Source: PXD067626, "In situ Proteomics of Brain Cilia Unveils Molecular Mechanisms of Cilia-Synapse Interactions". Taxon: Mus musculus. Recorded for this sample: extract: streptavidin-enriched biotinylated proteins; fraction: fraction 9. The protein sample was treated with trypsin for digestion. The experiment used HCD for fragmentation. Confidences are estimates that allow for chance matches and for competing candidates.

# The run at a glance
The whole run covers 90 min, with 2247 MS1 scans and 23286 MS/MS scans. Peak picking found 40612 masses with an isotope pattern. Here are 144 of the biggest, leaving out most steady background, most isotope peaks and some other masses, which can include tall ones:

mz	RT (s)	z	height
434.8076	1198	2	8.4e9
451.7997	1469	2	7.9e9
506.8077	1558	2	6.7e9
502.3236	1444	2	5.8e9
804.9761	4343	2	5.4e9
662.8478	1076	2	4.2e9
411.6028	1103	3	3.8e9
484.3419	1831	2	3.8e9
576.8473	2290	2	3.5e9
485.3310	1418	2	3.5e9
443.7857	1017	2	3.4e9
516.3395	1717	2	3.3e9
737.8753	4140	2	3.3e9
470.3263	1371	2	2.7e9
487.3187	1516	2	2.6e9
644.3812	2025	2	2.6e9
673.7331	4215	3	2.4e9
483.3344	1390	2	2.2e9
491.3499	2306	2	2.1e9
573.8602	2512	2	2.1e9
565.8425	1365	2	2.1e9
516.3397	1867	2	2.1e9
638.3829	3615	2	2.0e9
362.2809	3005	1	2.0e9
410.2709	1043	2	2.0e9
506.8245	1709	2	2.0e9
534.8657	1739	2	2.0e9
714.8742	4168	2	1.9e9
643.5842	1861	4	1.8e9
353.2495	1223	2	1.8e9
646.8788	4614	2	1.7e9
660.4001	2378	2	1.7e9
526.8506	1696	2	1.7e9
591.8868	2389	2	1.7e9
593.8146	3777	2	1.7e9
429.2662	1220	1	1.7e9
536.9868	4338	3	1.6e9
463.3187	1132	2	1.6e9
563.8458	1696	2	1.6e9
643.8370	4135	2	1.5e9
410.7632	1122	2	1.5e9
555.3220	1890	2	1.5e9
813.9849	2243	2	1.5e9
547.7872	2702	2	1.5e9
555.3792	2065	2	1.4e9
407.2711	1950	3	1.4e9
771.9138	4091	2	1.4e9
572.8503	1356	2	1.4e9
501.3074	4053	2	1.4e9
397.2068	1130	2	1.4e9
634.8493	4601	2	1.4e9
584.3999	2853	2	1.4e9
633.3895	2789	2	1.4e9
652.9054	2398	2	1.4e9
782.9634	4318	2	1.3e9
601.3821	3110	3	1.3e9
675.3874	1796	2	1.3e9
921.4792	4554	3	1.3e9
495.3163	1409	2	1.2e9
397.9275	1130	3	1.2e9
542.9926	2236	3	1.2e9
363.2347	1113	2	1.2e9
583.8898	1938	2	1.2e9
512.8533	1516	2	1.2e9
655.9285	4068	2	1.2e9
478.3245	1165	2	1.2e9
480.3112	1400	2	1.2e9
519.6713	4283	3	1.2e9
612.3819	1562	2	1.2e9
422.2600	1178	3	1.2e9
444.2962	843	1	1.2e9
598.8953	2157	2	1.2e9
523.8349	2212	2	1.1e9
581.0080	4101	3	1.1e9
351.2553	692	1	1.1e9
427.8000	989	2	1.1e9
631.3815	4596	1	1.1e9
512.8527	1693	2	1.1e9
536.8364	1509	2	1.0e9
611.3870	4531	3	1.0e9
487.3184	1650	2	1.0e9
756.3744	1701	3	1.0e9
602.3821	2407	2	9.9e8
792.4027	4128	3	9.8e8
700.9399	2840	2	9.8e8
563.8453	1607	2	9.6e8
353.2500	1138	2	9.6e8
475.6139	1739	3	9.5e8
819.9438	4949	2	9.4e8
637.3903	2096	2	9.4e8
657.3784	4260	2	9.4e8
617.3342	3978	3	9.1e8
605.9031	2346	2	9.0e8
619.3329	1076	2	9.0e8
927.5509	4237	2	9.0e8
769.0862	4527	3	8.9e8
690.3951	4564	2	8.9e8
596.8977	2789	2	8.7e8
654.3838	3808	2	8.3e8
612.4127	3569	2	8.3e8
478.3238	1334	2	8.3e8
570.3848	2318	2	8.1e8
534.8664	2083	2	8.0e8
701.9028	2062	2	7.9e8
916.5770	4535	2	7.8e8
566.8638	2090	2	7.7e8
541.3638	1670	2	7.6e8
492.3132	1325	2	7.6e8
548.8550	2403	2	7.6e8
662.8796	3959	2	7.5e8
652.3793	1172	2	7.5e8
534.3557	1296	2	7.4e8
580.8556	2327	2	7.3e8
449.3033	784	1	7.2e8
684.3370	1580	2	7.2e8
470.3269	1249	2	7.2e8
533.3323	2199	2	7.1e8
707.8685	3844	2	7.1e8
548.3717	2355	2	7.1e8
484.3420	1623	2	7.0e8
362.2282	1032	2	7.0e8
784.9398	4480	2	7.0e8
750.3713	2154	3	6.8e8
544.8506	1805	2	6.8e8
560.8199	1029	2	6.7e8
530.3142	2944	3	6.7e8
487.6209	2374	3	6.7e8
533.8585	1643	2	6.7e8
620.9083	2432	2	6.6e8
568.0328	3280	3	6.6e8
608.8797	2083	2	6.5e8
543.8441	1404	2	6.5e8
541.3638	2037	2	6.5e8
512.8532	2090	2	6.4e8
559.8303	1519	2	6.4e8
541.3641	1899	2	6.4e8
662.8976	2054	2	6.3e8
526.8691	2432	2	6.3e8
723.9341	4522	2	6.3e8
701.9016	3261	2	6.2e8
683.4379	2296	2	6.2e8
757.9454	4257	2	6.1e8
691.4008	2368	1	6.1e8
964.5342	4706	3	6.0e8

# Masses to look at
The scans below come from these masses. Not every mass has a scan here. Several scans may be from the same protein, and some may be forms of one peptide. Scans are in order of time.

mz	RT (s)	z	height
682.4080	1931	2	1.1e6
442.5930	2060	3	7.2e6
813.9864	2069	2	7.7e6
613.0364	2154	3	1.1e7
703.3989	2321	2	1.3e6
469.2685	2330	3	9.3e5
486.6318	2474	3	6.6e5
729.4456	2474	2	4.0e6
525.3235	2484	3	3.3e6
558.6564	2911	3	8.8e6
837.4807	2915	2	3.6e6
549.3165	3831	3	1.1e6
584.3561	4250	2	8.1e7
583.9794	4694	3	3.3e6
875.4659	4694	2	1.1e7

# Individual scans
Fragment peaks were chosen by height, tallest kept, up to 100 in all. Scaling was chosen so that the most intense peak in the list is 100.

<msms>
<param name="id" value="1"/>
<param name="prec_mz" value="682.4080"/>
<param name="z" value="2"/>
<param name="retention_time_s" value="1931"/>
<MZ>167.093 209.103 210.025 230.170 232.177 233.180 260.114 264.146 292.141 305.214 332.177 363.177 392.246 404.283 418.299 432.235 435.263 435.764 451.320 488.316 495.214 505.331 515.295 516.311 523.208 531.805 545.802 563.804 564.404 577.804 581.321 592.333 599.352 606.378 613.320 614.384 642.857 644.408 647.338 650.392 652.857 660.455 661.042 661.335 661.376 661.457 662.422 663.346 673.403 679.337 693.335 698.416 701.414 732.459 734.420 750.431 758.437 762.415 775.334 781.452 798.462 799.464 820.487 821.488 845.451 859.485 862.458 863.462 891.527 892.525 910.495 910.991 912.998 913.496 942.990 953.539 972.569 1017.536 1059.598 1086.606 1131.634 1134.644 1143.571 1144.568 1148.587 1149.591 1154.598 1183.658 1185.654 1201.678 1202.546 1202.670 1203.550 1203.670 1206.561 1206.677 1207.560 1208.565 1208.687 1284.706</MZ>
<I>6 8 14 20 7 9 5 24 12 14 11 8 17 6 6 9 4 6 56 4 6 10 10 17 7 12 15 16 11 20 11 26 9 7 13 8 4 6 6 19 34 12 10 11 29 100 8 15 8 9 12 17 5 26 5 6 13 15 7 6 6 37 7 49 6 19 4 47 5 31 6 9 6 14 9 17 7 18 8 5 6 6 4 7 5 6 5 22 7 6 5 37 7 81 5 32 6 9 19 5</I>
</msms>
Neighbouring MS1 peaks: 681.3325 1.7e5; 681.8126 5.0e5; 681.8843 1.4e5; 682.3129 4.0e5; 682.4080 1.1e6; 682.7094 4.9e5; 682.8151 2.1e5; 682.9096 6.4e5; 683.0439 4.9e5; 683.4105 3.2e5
Best match: [TMTpro]-SITGSYK[TMTpro]
Reliability: probable, 90%
Fragment assignments: whole tag (305.214); b1+ (392.246); y1+ (451.320); b2+ (505.331); b3+ (606.378); y2+ (614.384); parent-H2O++ (673.403); y3+ (701.414); b5+ (750.431); y4+ (758.437); y5+ (859.485); b6+ (913.496); y6+ (972.569)

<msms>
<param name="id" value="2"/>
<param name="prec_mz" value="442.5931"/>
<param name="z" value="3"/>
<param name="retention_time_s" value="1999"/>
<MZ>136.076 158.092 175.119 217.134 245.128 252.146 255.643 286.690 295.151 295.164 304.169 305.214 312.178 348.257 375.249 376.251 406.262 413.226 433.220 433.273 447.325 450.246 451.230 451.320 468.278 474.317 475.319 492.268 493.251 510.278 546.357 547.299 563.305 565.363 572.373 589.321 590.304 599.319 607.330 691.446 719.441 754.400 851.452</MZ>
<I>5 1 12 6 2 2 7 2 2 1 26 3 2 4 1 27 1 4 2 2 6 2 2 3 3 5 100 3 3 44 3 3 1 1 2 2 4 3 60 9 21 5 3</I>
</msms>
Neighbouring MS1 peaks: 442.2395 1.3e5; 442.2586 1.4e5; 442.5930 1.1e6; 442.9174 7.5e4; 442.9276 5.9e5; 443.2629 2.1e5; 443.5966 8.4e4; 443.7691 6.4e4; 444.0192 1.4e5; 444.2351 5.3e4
Best match: [TMTpro]-AVPFPPTHR
Reliability: secure, 99%
Fragment assignments: y1-NH3+ (158.092); y1+ (175.119); int. PF-CO (217.134); int. PF (245.128); y4++ (255.643); y2-NH3+ (295.151); y5-H2O++ (295.164); y5++ (304.169); whole tag (305.214); y2+ (312.178); a1+ (348.257); b1+ (376.251); y3+ (413.226); int. PPTH (433.220); a2+ (447.325); b2+ (475.319); y4-H2O+ (492.268); y4-NH3+ (493.251); y4+ (510.278); b3+ (572.373); y5-H2O+ (589.321); y5-NH3+ (590.304); y5+ (607.330); a4+ (691.446); b4+ (719.441); y6+ (754.400); y7+ (851.452)

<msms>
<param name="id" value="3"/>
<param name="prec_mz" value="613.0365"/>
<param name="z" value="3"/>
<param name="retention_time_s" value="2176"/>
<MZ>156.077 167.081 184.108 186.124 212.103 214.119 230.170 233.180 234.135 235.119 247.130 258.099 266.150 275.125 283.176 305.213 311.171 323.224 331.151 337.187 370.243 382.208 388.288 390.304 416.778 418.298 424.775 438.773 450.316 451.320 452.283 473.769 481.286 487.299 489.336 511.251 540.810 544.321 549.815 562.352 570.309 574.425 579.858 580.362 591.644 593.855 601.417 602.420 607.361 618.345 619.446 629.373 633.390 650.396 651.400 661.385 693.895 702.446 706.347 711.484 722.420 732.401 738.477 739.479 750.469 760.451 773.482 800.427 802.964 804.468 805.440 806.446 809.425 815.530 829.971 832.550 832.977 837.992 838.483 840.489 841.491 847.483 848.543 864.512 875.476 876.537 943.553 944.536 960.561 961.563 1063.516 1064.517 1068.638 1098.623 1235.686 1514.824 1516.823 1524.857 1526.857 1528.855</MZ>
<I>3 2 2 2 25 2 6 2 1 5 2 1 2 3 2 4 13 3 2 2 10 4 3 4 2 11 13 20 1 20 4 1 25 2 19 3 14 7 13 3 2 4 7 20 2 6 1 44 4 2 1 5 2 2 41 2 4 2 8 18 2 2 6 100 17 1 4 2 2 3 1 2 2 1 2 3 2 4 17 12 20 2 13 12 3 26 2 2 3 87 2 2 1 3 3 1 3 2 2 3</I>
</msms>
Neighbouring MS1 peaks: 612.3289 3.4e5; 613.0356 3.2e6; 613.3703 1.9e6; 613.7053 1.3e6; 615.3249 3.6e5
Best match: no reliable match

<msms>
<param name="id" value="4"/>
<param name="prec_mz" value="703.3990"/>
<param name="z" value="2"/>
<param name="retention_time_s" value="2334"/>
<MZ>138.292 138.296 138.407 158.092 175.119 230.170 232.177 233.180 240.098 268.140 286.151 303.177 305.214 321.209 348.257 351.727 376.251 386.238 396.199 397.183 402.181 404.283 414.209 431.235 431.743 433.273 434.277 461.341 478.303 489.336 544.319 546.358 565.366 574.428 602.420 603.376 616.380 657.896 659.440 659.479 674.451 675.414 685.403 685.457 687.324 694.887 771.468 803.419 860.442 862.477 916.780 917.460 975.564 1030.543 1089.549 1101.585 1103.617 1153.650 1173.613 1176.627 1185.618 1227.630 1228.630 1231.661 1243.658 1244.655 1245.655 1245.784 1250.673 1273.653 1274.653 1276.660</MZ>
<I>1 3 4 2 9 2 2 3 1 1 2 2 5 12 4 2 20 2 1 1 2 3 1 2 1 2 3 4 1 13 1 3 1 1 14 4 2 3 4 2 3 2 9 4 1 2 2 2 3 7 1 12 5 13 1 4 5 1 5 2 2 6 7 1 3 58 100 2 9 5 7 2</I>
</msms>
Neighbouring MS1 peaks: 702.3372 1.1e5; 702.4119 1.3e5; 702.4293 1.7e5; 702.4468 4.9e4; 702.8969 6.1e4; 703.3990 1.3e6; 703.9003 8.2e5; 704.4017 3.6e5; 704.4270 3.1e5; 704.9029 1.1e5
Best match: [TMTpro]-ALGGVC[Carbamidomethyl]LQQR
Reliability: secure, 99%
Fragment assignments: y1-NH3+ (158.092); y1+ (175.119); y2-NH3+ (286.151); y2+ (303.177); whole tag (305.214); a1+ (348.257); b1+ (376.251); int. C[Carbamidomethyl]LQ (402.181); y3-NH3+ (414.209); y3+ (431.235); a2+ (461.341); b2+ (489.336); y4+ (544.319); b3+ (546.358); b4+ (603.376); y5-NH3+ (687.324); parent-NH3++ (694.887); y6+ (803.419); y7+ (860.442); b6+ (862.477); y8+ (917.460); b7+ (975.564); y9+ (1030.543); b8+ (1103.617)

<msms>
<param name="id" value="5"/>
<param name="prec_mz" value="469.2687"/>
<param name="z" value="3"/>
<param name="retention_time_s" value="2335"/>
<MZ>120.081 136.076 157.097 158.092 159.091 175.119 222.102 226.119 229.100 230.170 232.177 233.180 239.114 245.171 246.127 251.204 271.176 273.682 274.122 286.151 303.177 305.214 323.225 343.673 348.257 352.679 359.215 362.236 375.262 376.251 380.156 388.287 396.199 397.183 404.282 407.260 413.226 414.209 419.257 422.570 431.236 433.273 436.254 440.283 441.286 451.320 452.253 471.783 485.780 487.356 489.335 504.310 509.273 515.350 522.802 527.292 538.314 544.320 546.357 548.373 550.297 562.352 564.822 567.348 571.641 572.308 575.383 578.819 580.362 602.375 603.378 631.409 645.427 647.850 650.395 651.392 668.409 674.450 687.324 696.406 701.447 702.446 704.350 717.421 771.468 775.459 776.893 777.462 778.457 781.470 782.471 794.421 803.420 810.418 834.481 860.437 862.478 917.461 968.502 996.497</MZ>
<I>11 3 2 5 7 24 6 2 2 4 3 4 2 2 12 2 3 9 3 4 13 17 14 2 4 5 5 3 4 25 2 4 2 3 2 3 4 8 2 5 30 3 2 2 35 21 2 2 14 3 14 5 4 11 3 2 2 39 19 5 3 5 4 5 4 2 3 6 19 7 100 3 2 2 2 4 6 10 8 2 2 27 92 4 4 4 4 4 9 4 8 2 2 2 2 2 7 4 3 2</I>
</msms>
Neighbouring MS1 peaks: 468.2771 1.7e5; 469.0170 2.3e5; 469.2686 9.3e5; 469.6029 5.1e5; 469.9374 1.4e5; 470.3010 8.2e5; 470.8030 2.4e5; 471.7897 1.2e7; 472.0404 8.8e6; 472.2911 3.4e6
The same neutral mass as scan 4, in a different charge state and at about the same time. The peaks in common include scan 4's b6+, y1+, y2+, y3+, y4+, y6+, y7+ and y8+.
Best match: [TMTpro]-ALGGVC[Carbamidomethyl]LQQR
Reliability: secure, 99%
Fragment assignments: int. GV (157.097); y1-NH3+ (158.092); y1+ (175.119); int. C[Carbamidomethyl]L-CO (246.127); int. C[Carbamidomethyl]L (274.122); y2-NH3+ (286.151); y2+ (303.177); whole tag (305.214); a1+ (348.257); y5++ (352.679); b1+ (376.251); y3-H2O+ (413.226); y3-NH3+ (414.209); y3+ (431.236); b2+ (489.335); y4-NH3+ (527.292); y4+ (544.320); b3+ (546.357); a4+ (575.383); b4+ (603.378); a5+ (674.450); y5-NH3+ (687.324); b5+ (702.446); y5+ (704.350); y6+ (803.420); a6+ (834.481); y7+ (860.437); b6+ (862.478); y8+ (917.461)

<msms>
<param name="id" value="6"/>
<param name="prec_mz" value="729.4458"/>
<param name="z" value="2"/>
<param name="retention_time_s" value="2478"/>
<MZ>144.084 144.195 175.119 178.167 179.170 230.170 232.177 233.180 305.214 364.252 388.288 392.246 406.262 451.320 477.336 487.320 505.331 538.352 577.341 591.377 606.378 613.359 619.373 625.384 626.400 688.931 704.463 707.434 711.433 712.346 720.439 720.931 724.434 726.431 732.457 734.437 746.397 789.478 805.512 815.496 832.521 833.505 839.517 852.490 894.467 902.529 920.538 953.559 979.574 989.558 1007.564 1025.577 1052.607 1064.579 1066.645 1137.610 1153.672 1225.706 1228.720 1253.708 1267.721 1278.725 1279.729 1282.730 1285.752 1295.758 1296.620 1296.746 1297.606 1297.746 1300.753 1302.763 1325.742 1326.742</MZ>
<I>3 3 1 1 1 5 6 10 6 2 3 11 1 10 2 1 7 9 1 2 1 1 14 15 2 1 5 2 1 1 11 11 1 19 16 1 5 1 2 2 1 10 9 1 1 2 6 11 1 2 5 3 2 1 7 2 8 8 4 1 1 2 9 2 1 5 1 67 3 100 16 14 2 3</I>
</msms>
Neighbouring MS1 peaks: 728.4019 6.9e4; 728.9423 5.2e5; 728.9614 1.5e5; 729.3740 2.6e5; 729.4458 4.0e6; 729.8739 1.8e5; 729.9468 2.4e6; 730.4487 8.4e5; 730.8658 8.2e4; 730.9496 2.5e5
Best match: [TMTpro]-SLNLTSSK[TMTpro]
Reliability: secure, 99%
Fragment assignments: whole tag (305.214); a1+ (364.252); b1+ (392.246); y1+ (451.320); a2+ (477.336); b2-H2O+ (487.320); b2+ (505.331); y2+ (538.352); a3+ (591.377); b3+ (619.373); y3+ (625.384); a4+ (704.463); parent-H2O++ (720.439); parent-NH3++ (720.931); y4+ (726.431); b4+ (732.457); a5+ (805.512); b5-H2O+ (815.496); b5+ (833.505); y5+ (839.517); b6-H2O+ (902.529); b6+ (920.538); y6+ (953.559); a7+ (979.574); b7-H2O+ (989.558); b7+ (1007.564); y7+ (1066.645)

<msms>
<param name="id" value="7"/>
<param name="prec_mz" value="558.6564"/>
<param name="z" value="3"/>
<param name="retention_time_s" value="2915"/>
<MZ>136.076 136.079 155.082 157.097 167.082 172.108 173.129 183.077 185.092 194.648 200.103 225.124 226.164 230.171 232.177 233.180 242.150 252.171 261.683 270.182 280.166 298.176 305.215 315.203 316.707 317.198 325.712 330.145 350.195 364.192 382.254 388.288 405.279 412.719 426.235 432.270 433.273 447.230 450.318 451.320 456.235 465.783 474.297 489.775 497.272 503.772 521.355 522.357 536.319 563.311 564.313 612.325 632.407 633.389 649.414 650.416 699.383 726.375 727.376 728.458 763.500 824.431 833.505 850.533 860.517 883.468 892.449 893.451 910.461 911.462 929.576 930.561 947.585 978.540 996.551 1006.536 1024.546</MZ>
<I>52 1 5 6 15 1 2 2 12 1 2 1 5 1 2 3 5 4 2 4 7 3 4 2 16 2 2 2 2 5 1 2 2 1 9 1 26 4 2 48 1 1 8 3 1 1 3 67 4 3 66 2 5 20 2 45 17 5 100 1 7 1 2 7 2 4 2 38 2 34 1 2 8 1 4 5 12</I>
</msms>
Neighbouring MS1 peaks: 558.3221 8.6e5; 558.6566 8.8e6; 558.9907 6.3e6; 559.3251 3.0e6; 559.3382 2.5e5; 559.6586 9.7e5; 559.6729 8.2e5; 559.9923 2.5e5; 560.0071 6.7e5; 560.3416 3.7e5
Best match: [TMTpro]-QMYPSIQAK[TMTpro]
Reliability: secure, 99%
Fragment assignments: immonium Y (136.076); int. PS-CO (157.097); int. PS-H2O (167.082); int. QA-CO (172.108); int. PS (185.092); int. QA (200.103); y1++ (226.164); int. IQ (242.150); y2++ (261.683); int. PSI-H2O (280.166); int. PSI (298.176); whole tag (305.215); y3-NH3++ (317.198); y3++ (325.712); y4++ (382.254); a1+ (405.279); int. PSIQ (426.235); b1+ (433.273); y1+ (451.320); y6-NH3++ (465.783); y6++ (474.297); int. PSIQA (497.272); y2+ (522.357); a2+ (536.319); b2+ (564.313); y3-H2O+ (632.407); y3-NH3+ (633.389); y3+ (650.416); a3+ (699.383); b3+ (727.376); y4+ (763.500); b4+ (824.431); y5-NH3+ (833.505); y5+ (850.533); a5+ (883.468); b5-H2O+ (893.451); b5+ (911.462); y6-H2O+ (929.576); y6-NH3+ (930.561); y6+ (947.585); a6+ (996.551); b6-H2O+ (1006.536); b6+ (1024.546)

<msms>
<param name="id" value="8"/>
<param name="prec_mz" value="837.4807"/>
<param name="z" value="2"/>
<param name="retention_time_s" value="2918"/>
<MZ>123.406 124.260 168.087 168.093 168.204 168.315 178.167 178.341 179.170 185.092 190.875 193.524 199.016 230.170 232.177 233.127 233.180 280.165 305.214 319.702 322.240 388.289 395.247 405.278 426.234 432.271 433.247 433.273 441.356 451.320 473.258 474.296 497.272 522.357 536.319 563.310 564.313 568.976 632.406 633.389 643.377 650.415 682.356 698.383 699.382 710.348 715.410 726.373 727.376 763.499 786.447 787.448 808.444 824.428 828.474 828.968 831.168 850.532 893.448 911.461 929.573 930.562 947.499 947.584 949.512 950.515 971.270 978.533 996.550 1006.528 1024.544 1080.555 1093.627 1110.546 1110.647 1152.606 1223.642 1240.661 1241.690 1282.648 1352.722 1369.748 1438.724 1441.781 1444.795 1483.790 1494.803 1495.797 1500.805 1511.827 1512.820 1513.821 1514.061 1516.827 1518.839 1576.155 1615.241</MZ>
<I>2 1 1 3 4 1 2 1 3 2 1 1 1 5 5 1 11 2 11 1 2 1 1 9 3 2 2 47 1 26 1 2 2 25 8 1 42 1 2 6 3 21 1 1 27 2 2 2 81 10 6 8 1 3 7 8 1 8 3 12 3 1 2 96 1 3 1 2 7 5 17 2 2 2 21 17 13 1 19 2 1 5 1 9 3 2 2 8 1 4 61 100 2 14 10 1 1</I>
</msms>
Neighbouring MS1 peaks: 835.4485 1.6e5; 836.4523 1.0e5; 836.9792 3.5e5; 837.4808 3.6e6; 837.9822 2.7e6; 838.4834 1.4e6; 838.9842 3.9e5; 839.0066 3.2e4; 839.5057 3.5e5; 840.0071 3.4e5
Same neutral mass as scan 7, at another charge and at about the same time. The peaks in common include scan 7's b6+, y1+, y2+, y3+, y4+, y5+, y6+ and y6++.
Best match: [TMTpro]-QMYPSIQAK[TMTpro]
Reliability: secure, 99%
Fragment assignments: int. PS (185.092); whole tag (305.214); a1+ (405.278); int. PSIQ (426.234); b1+ (433.273); y1+ (451.320); y6++ (474.296); int. PSIQA (497.272); y2+ (522.357); a2+ (536.319); b2+ (564.313); y3-H2O+ (632.406); y3-NH3+ (633.389); y3+ (650.415); a3+ (699.382); b3-NH3+ (710.348); b3+ (727.376); y4+ (763.499); b4+ (824.428); parent-H2O++ (828.474); parent-NH3++ (828.968); y5+ (850.532); b5-H2O+ (893.448); b5+ (911.461); y6-H2O+ (929.573); y6-NH3+ (930.562); y6+ (947.584); a6+ (996.550); b6-H2O+ (1006.528); b6+ (1024.544); y7-NH3+ (1093.627); y7+ (1110.647); b7+ (1152.606); b8+ (1223.642); y8+ (1241.690)

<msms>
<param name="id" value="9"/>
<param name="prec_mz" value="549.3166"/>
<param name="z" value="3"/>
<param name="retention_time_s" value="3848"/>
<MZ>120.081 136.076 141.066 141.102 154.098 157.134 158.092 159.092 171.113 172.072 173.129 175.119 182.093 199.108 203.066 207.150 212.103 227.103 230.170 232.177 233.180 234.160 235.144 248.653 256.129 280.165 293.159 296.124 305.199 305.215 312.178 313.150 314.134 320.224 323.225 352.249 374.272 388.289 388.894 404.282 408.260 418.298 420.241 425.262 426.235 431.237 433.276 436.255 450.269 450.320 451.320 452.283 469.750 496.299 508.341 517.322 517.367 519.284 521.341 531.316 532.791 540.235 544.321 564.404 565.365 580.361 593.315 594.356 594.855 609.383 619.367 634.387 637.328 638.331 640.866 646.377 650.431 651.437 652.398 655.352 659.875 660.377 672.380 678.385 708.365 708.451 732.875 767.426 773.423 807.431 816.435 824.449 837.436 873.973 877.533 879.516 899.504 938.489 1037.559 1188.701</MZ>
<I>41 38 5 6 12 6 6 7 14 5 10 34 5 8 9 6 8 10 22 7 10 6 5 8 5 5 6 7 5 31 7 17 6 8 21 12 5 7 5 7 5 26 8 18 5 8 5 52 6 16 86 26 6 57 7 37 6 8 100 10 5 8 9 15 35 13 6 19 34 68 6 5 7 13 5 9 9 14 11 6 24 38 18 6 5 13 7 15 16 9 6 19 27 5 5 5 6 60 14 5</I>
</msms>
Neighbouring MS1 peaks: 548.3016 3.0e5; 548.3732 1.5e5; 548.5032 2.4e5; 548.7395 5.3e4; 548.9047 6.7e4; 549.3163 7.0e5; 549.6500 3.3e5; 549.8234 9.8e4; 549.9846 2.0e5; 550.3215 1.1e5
Best match: [TMTpro]-FISDGNVLALHR
Reliability: secure, 99%
Fragment assignments: immonium F (120.081); y1-NH3+ (158.092); y1+ (175.119); y4++ (248.653); whole tag (305.215); y2+ (312.178); y3+ (425.262); b1+ (452.283); y4+ (496.299); b2+ (565.365); y5+ (609.383); b3-H2O+ (634.387); b3+ (652.398); y6+ (708.451); b4+ (767.426); b5+ (824.449); y8+ (879.516); b6+ (938.489); b7+ (1037.559)

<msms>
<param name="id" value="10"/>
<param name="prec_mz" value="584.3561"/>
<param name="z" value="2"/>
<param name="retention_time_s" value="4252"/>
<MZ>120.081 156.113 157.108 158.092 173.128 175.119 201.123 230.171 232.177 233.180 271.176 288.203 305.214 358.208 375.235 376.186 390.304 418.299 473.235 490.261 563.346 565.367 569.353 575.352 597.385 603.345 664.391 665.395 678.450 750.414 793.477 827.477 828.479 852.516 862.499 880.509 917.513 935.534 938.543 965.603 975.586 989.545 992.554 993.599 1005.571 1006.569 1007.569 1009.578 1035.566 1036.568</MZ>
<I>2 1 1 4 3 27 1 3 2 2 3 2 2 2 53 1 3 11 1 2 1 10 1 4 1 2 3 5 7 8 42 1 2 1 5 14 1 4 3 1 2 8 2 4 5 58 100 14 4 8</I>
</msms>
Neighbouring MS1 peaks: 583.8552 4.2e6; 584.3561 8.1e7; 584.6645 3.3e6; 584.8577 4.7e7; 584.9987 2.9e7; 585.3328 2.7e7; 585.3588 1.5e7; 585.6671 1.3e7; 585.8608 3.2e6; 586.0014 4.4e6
Best match: [TMTpro]-LFLDSLR
Reliability: secure, 99%
Fragment assignments: immonium F (120.081); y1-H2O+ (157.108); y1-NH3+ (158.092); int. SL-CO (173.128); y1+ (175.119); int. SL (201.123); y2-NH3+ (271.176); y2+ (288.203); whole tag (305.214); y3-NH3+ (358.208); y3+ (375.235); int. FLD (376.186); a1+ (390.304); b1+ (418.299); y4-NH3+ (473.235); y4+ (490.261); b2+ (565.367); parent-H2O++ (575.352); y5+ (603.345); b3+ (678.450); y6+ (750.414); b4+ (793.477); a5+ (852.516); b5-H2O+ (862.499); b5+ (880.509); a6+ (965.603); b6-H2O+ (975.586); b6+ (993.599)

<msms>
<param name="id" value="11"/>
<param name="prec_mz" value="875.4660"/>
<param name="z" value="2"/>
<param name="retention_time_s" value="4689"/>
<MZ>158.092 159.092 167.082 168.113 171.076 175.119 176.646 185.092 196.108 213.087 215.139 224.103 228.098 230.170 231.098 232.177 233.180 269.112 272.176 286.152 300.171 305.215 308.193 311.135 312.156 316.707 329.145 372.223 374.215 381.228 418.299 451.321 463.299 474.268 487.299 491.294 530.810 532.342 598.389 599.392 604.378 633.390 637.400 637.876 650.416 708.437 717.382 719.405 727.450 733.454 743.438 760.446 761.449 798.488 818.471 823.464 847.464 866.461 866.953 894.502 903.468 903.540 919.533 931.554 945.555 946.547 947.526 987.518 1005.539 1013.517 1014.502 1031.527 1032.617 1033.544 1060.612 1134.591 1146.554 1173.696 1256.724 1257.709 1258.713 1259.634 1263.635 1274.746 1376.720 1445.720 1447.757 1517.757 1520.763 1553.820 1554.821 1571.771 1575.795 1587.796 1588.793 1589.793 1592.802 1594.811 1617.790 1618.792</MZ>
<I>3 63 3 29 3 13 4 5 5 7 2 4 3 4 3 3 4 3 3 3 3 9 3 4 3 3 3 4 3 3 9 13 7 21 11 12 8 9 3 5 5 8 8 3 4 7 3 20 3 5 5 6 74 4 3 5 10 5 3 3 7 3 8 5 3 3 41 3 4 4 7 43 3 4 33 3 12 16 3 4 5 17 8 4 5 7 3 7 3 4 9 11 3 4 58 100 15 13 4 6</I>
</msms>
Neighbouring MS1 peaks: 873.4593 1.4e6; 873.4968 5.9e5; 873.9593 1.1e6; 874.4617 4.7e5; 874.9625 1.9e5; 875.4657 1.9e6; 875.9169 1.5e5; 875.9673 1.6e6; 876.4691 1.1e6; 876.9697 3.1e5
Best match: [TMTpro]-WLDQWTELAQR
Reliability: secure, 99%
Fragment assignments: y1-NH3+ (158.092); immonium W (159.092); y1+ (175.119); y2-NH3+ (286.152); whole tag (305.215); y3+ (374.215); a1+ (463.299); y4+ (487.299); b1+ (491.294); b2+ (604.378); y6+ (717.382); b3+ (719.405); b4+ (847.464); parent-H2O++ (866.461); parent-NH3++ (866.953); y7+ (903.468); y8-H2O+ (1013.517); y8-NH3+ (1014.502); y8+ (1031.527); b5+ (1033.544); b6+ (1134.591); y9+ (1146.554); y10+ (1259.634); b7+ (1263.635); b8+ (1376.720); b9+ (1447.757)

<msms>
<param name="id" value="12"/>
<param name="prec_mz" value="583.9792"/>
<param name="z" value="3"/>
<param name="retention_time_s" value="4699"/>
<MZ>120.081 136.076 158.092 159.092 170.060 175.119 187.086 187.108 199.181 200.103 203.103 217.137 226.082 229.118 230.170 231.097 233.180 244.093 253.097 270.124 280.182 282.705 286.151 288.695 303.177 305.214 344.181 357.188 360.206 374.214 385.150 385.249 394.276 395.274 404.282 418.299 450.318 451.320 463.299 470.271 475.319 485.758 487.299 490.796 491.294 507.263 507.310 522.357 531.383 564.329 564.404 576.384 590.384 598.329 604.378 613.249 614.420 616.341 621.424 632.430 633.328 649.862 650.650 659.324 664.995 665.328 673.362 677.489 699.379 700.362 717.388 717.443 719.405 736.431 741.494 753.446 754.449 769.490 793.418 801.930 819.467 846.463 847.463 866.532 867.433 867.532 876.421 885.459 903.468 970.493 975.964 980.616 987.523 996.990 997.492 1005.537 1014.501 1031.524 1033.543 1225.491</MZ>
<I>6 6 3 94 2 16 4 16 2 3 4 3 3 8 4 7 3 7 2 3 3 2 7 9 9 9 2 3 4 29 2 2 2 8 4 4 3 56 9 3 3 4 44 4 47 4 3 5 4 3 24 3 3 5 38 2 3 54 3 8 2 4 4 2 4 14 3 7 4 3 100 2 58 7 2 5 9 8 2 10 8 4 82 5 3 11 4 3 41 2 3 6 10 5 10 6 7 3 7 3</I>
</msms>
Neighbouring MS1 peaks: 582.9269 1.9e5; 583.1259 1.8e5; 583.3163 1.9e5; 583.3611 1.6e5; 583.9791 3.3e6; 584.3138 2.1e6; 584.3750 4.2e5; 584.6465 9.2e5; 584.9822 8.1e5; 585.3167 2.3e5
Same neutral mass as scan 11, in a different charge state and at about the same time. The peaks in common include that scan's b4+, b5+, y1+, y3+, y4+, y6+, y7+ and y8+.
Best match: [TMTpro]-WLDQWTELAQR
Reliability: secure, 99%
Fragment assignments: y1-NH3+ (158.092); immonium W (159.092); y1+ (175.119); int. AQ (200.103); int. TE-CO (203.103); int. LD (229.118); int. TE (231.097); int. DQ (244.093); y2-NH3+ (286.151); y2+ (303.177); whole tag (305.214); int. TEL (344.181); y3-NH3+ (357.188); y3+ (374.214); a1+ (463.299); y4-NH3+ (470.271); y4+ (487.299); b1+ (491.294); y8-H2O++ (507.263); a2+ (576.384); y5-H2O+ (598.329); b2+ (604.378); y5+ (616.341); y6-H2O+ (699.379); y6-NH3+ (700.362); y6+ (717.388); b3+ (719.405); a4+ (819.467); b4+ (847.463); y7-H2O+ (885.459); y7+ (903.468); y8-NH3+ (1014.501); y8+ (1031.524); b5+ (1033.543)

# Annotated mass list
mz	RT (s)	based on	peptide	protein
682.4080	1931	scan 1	[TMTpro]-SITGSYK[TMTpro]	Kars1
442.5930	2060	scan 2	[TMTpro]-AVPFPPTHR	Ppp3cb
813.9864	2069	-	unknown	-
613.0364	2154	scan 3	unknown	-
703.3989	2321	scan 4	[TMTpro]-ALGGVC[Carbamidomethyl]LQQR	Nf1
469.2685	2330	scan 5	[TMTpro]-ALGGVC[Carbamidomethyl]LQQR	Nf1
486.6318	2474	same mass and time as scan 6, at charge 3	[TMTpro]-SLNLTSSK[TMTpro]	Nf1
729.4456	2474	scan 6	[TMTpro]-SLNLTSSK[TMTpro]	Nf1
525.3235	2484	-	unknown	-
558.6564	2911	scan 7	[TMTpro]-QMYPSIQAK[TMTpro]	Nf1
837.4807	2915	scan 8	[TMTpro]-QMYPSIQAK[TMTpro]	Nf1
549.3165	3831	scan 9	[TMTpro]-FISDGNVLALHR	Nf1
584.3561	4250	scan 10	[TMTpro]-LFLDSLR	Nf1 (or a close relative)
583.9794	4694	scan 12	[TMTpro]-WLDQWTELAQR	Nf1
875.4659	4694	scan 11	[TMTpro]-WLDQWTELAQR	Nf1

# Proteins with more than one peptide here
- Scans 4, 5, 6, 7, 8, 9, 10, 11 and 12: 6 peptides of Neurofibromin (Nf1, Q04690). These scans cover residues 298-304, 848-857, 1500-1511, 1563-1570, 1989-1997 and 2227-2237 of its 2841 residues. 1 of the peptides could also come from a close relative.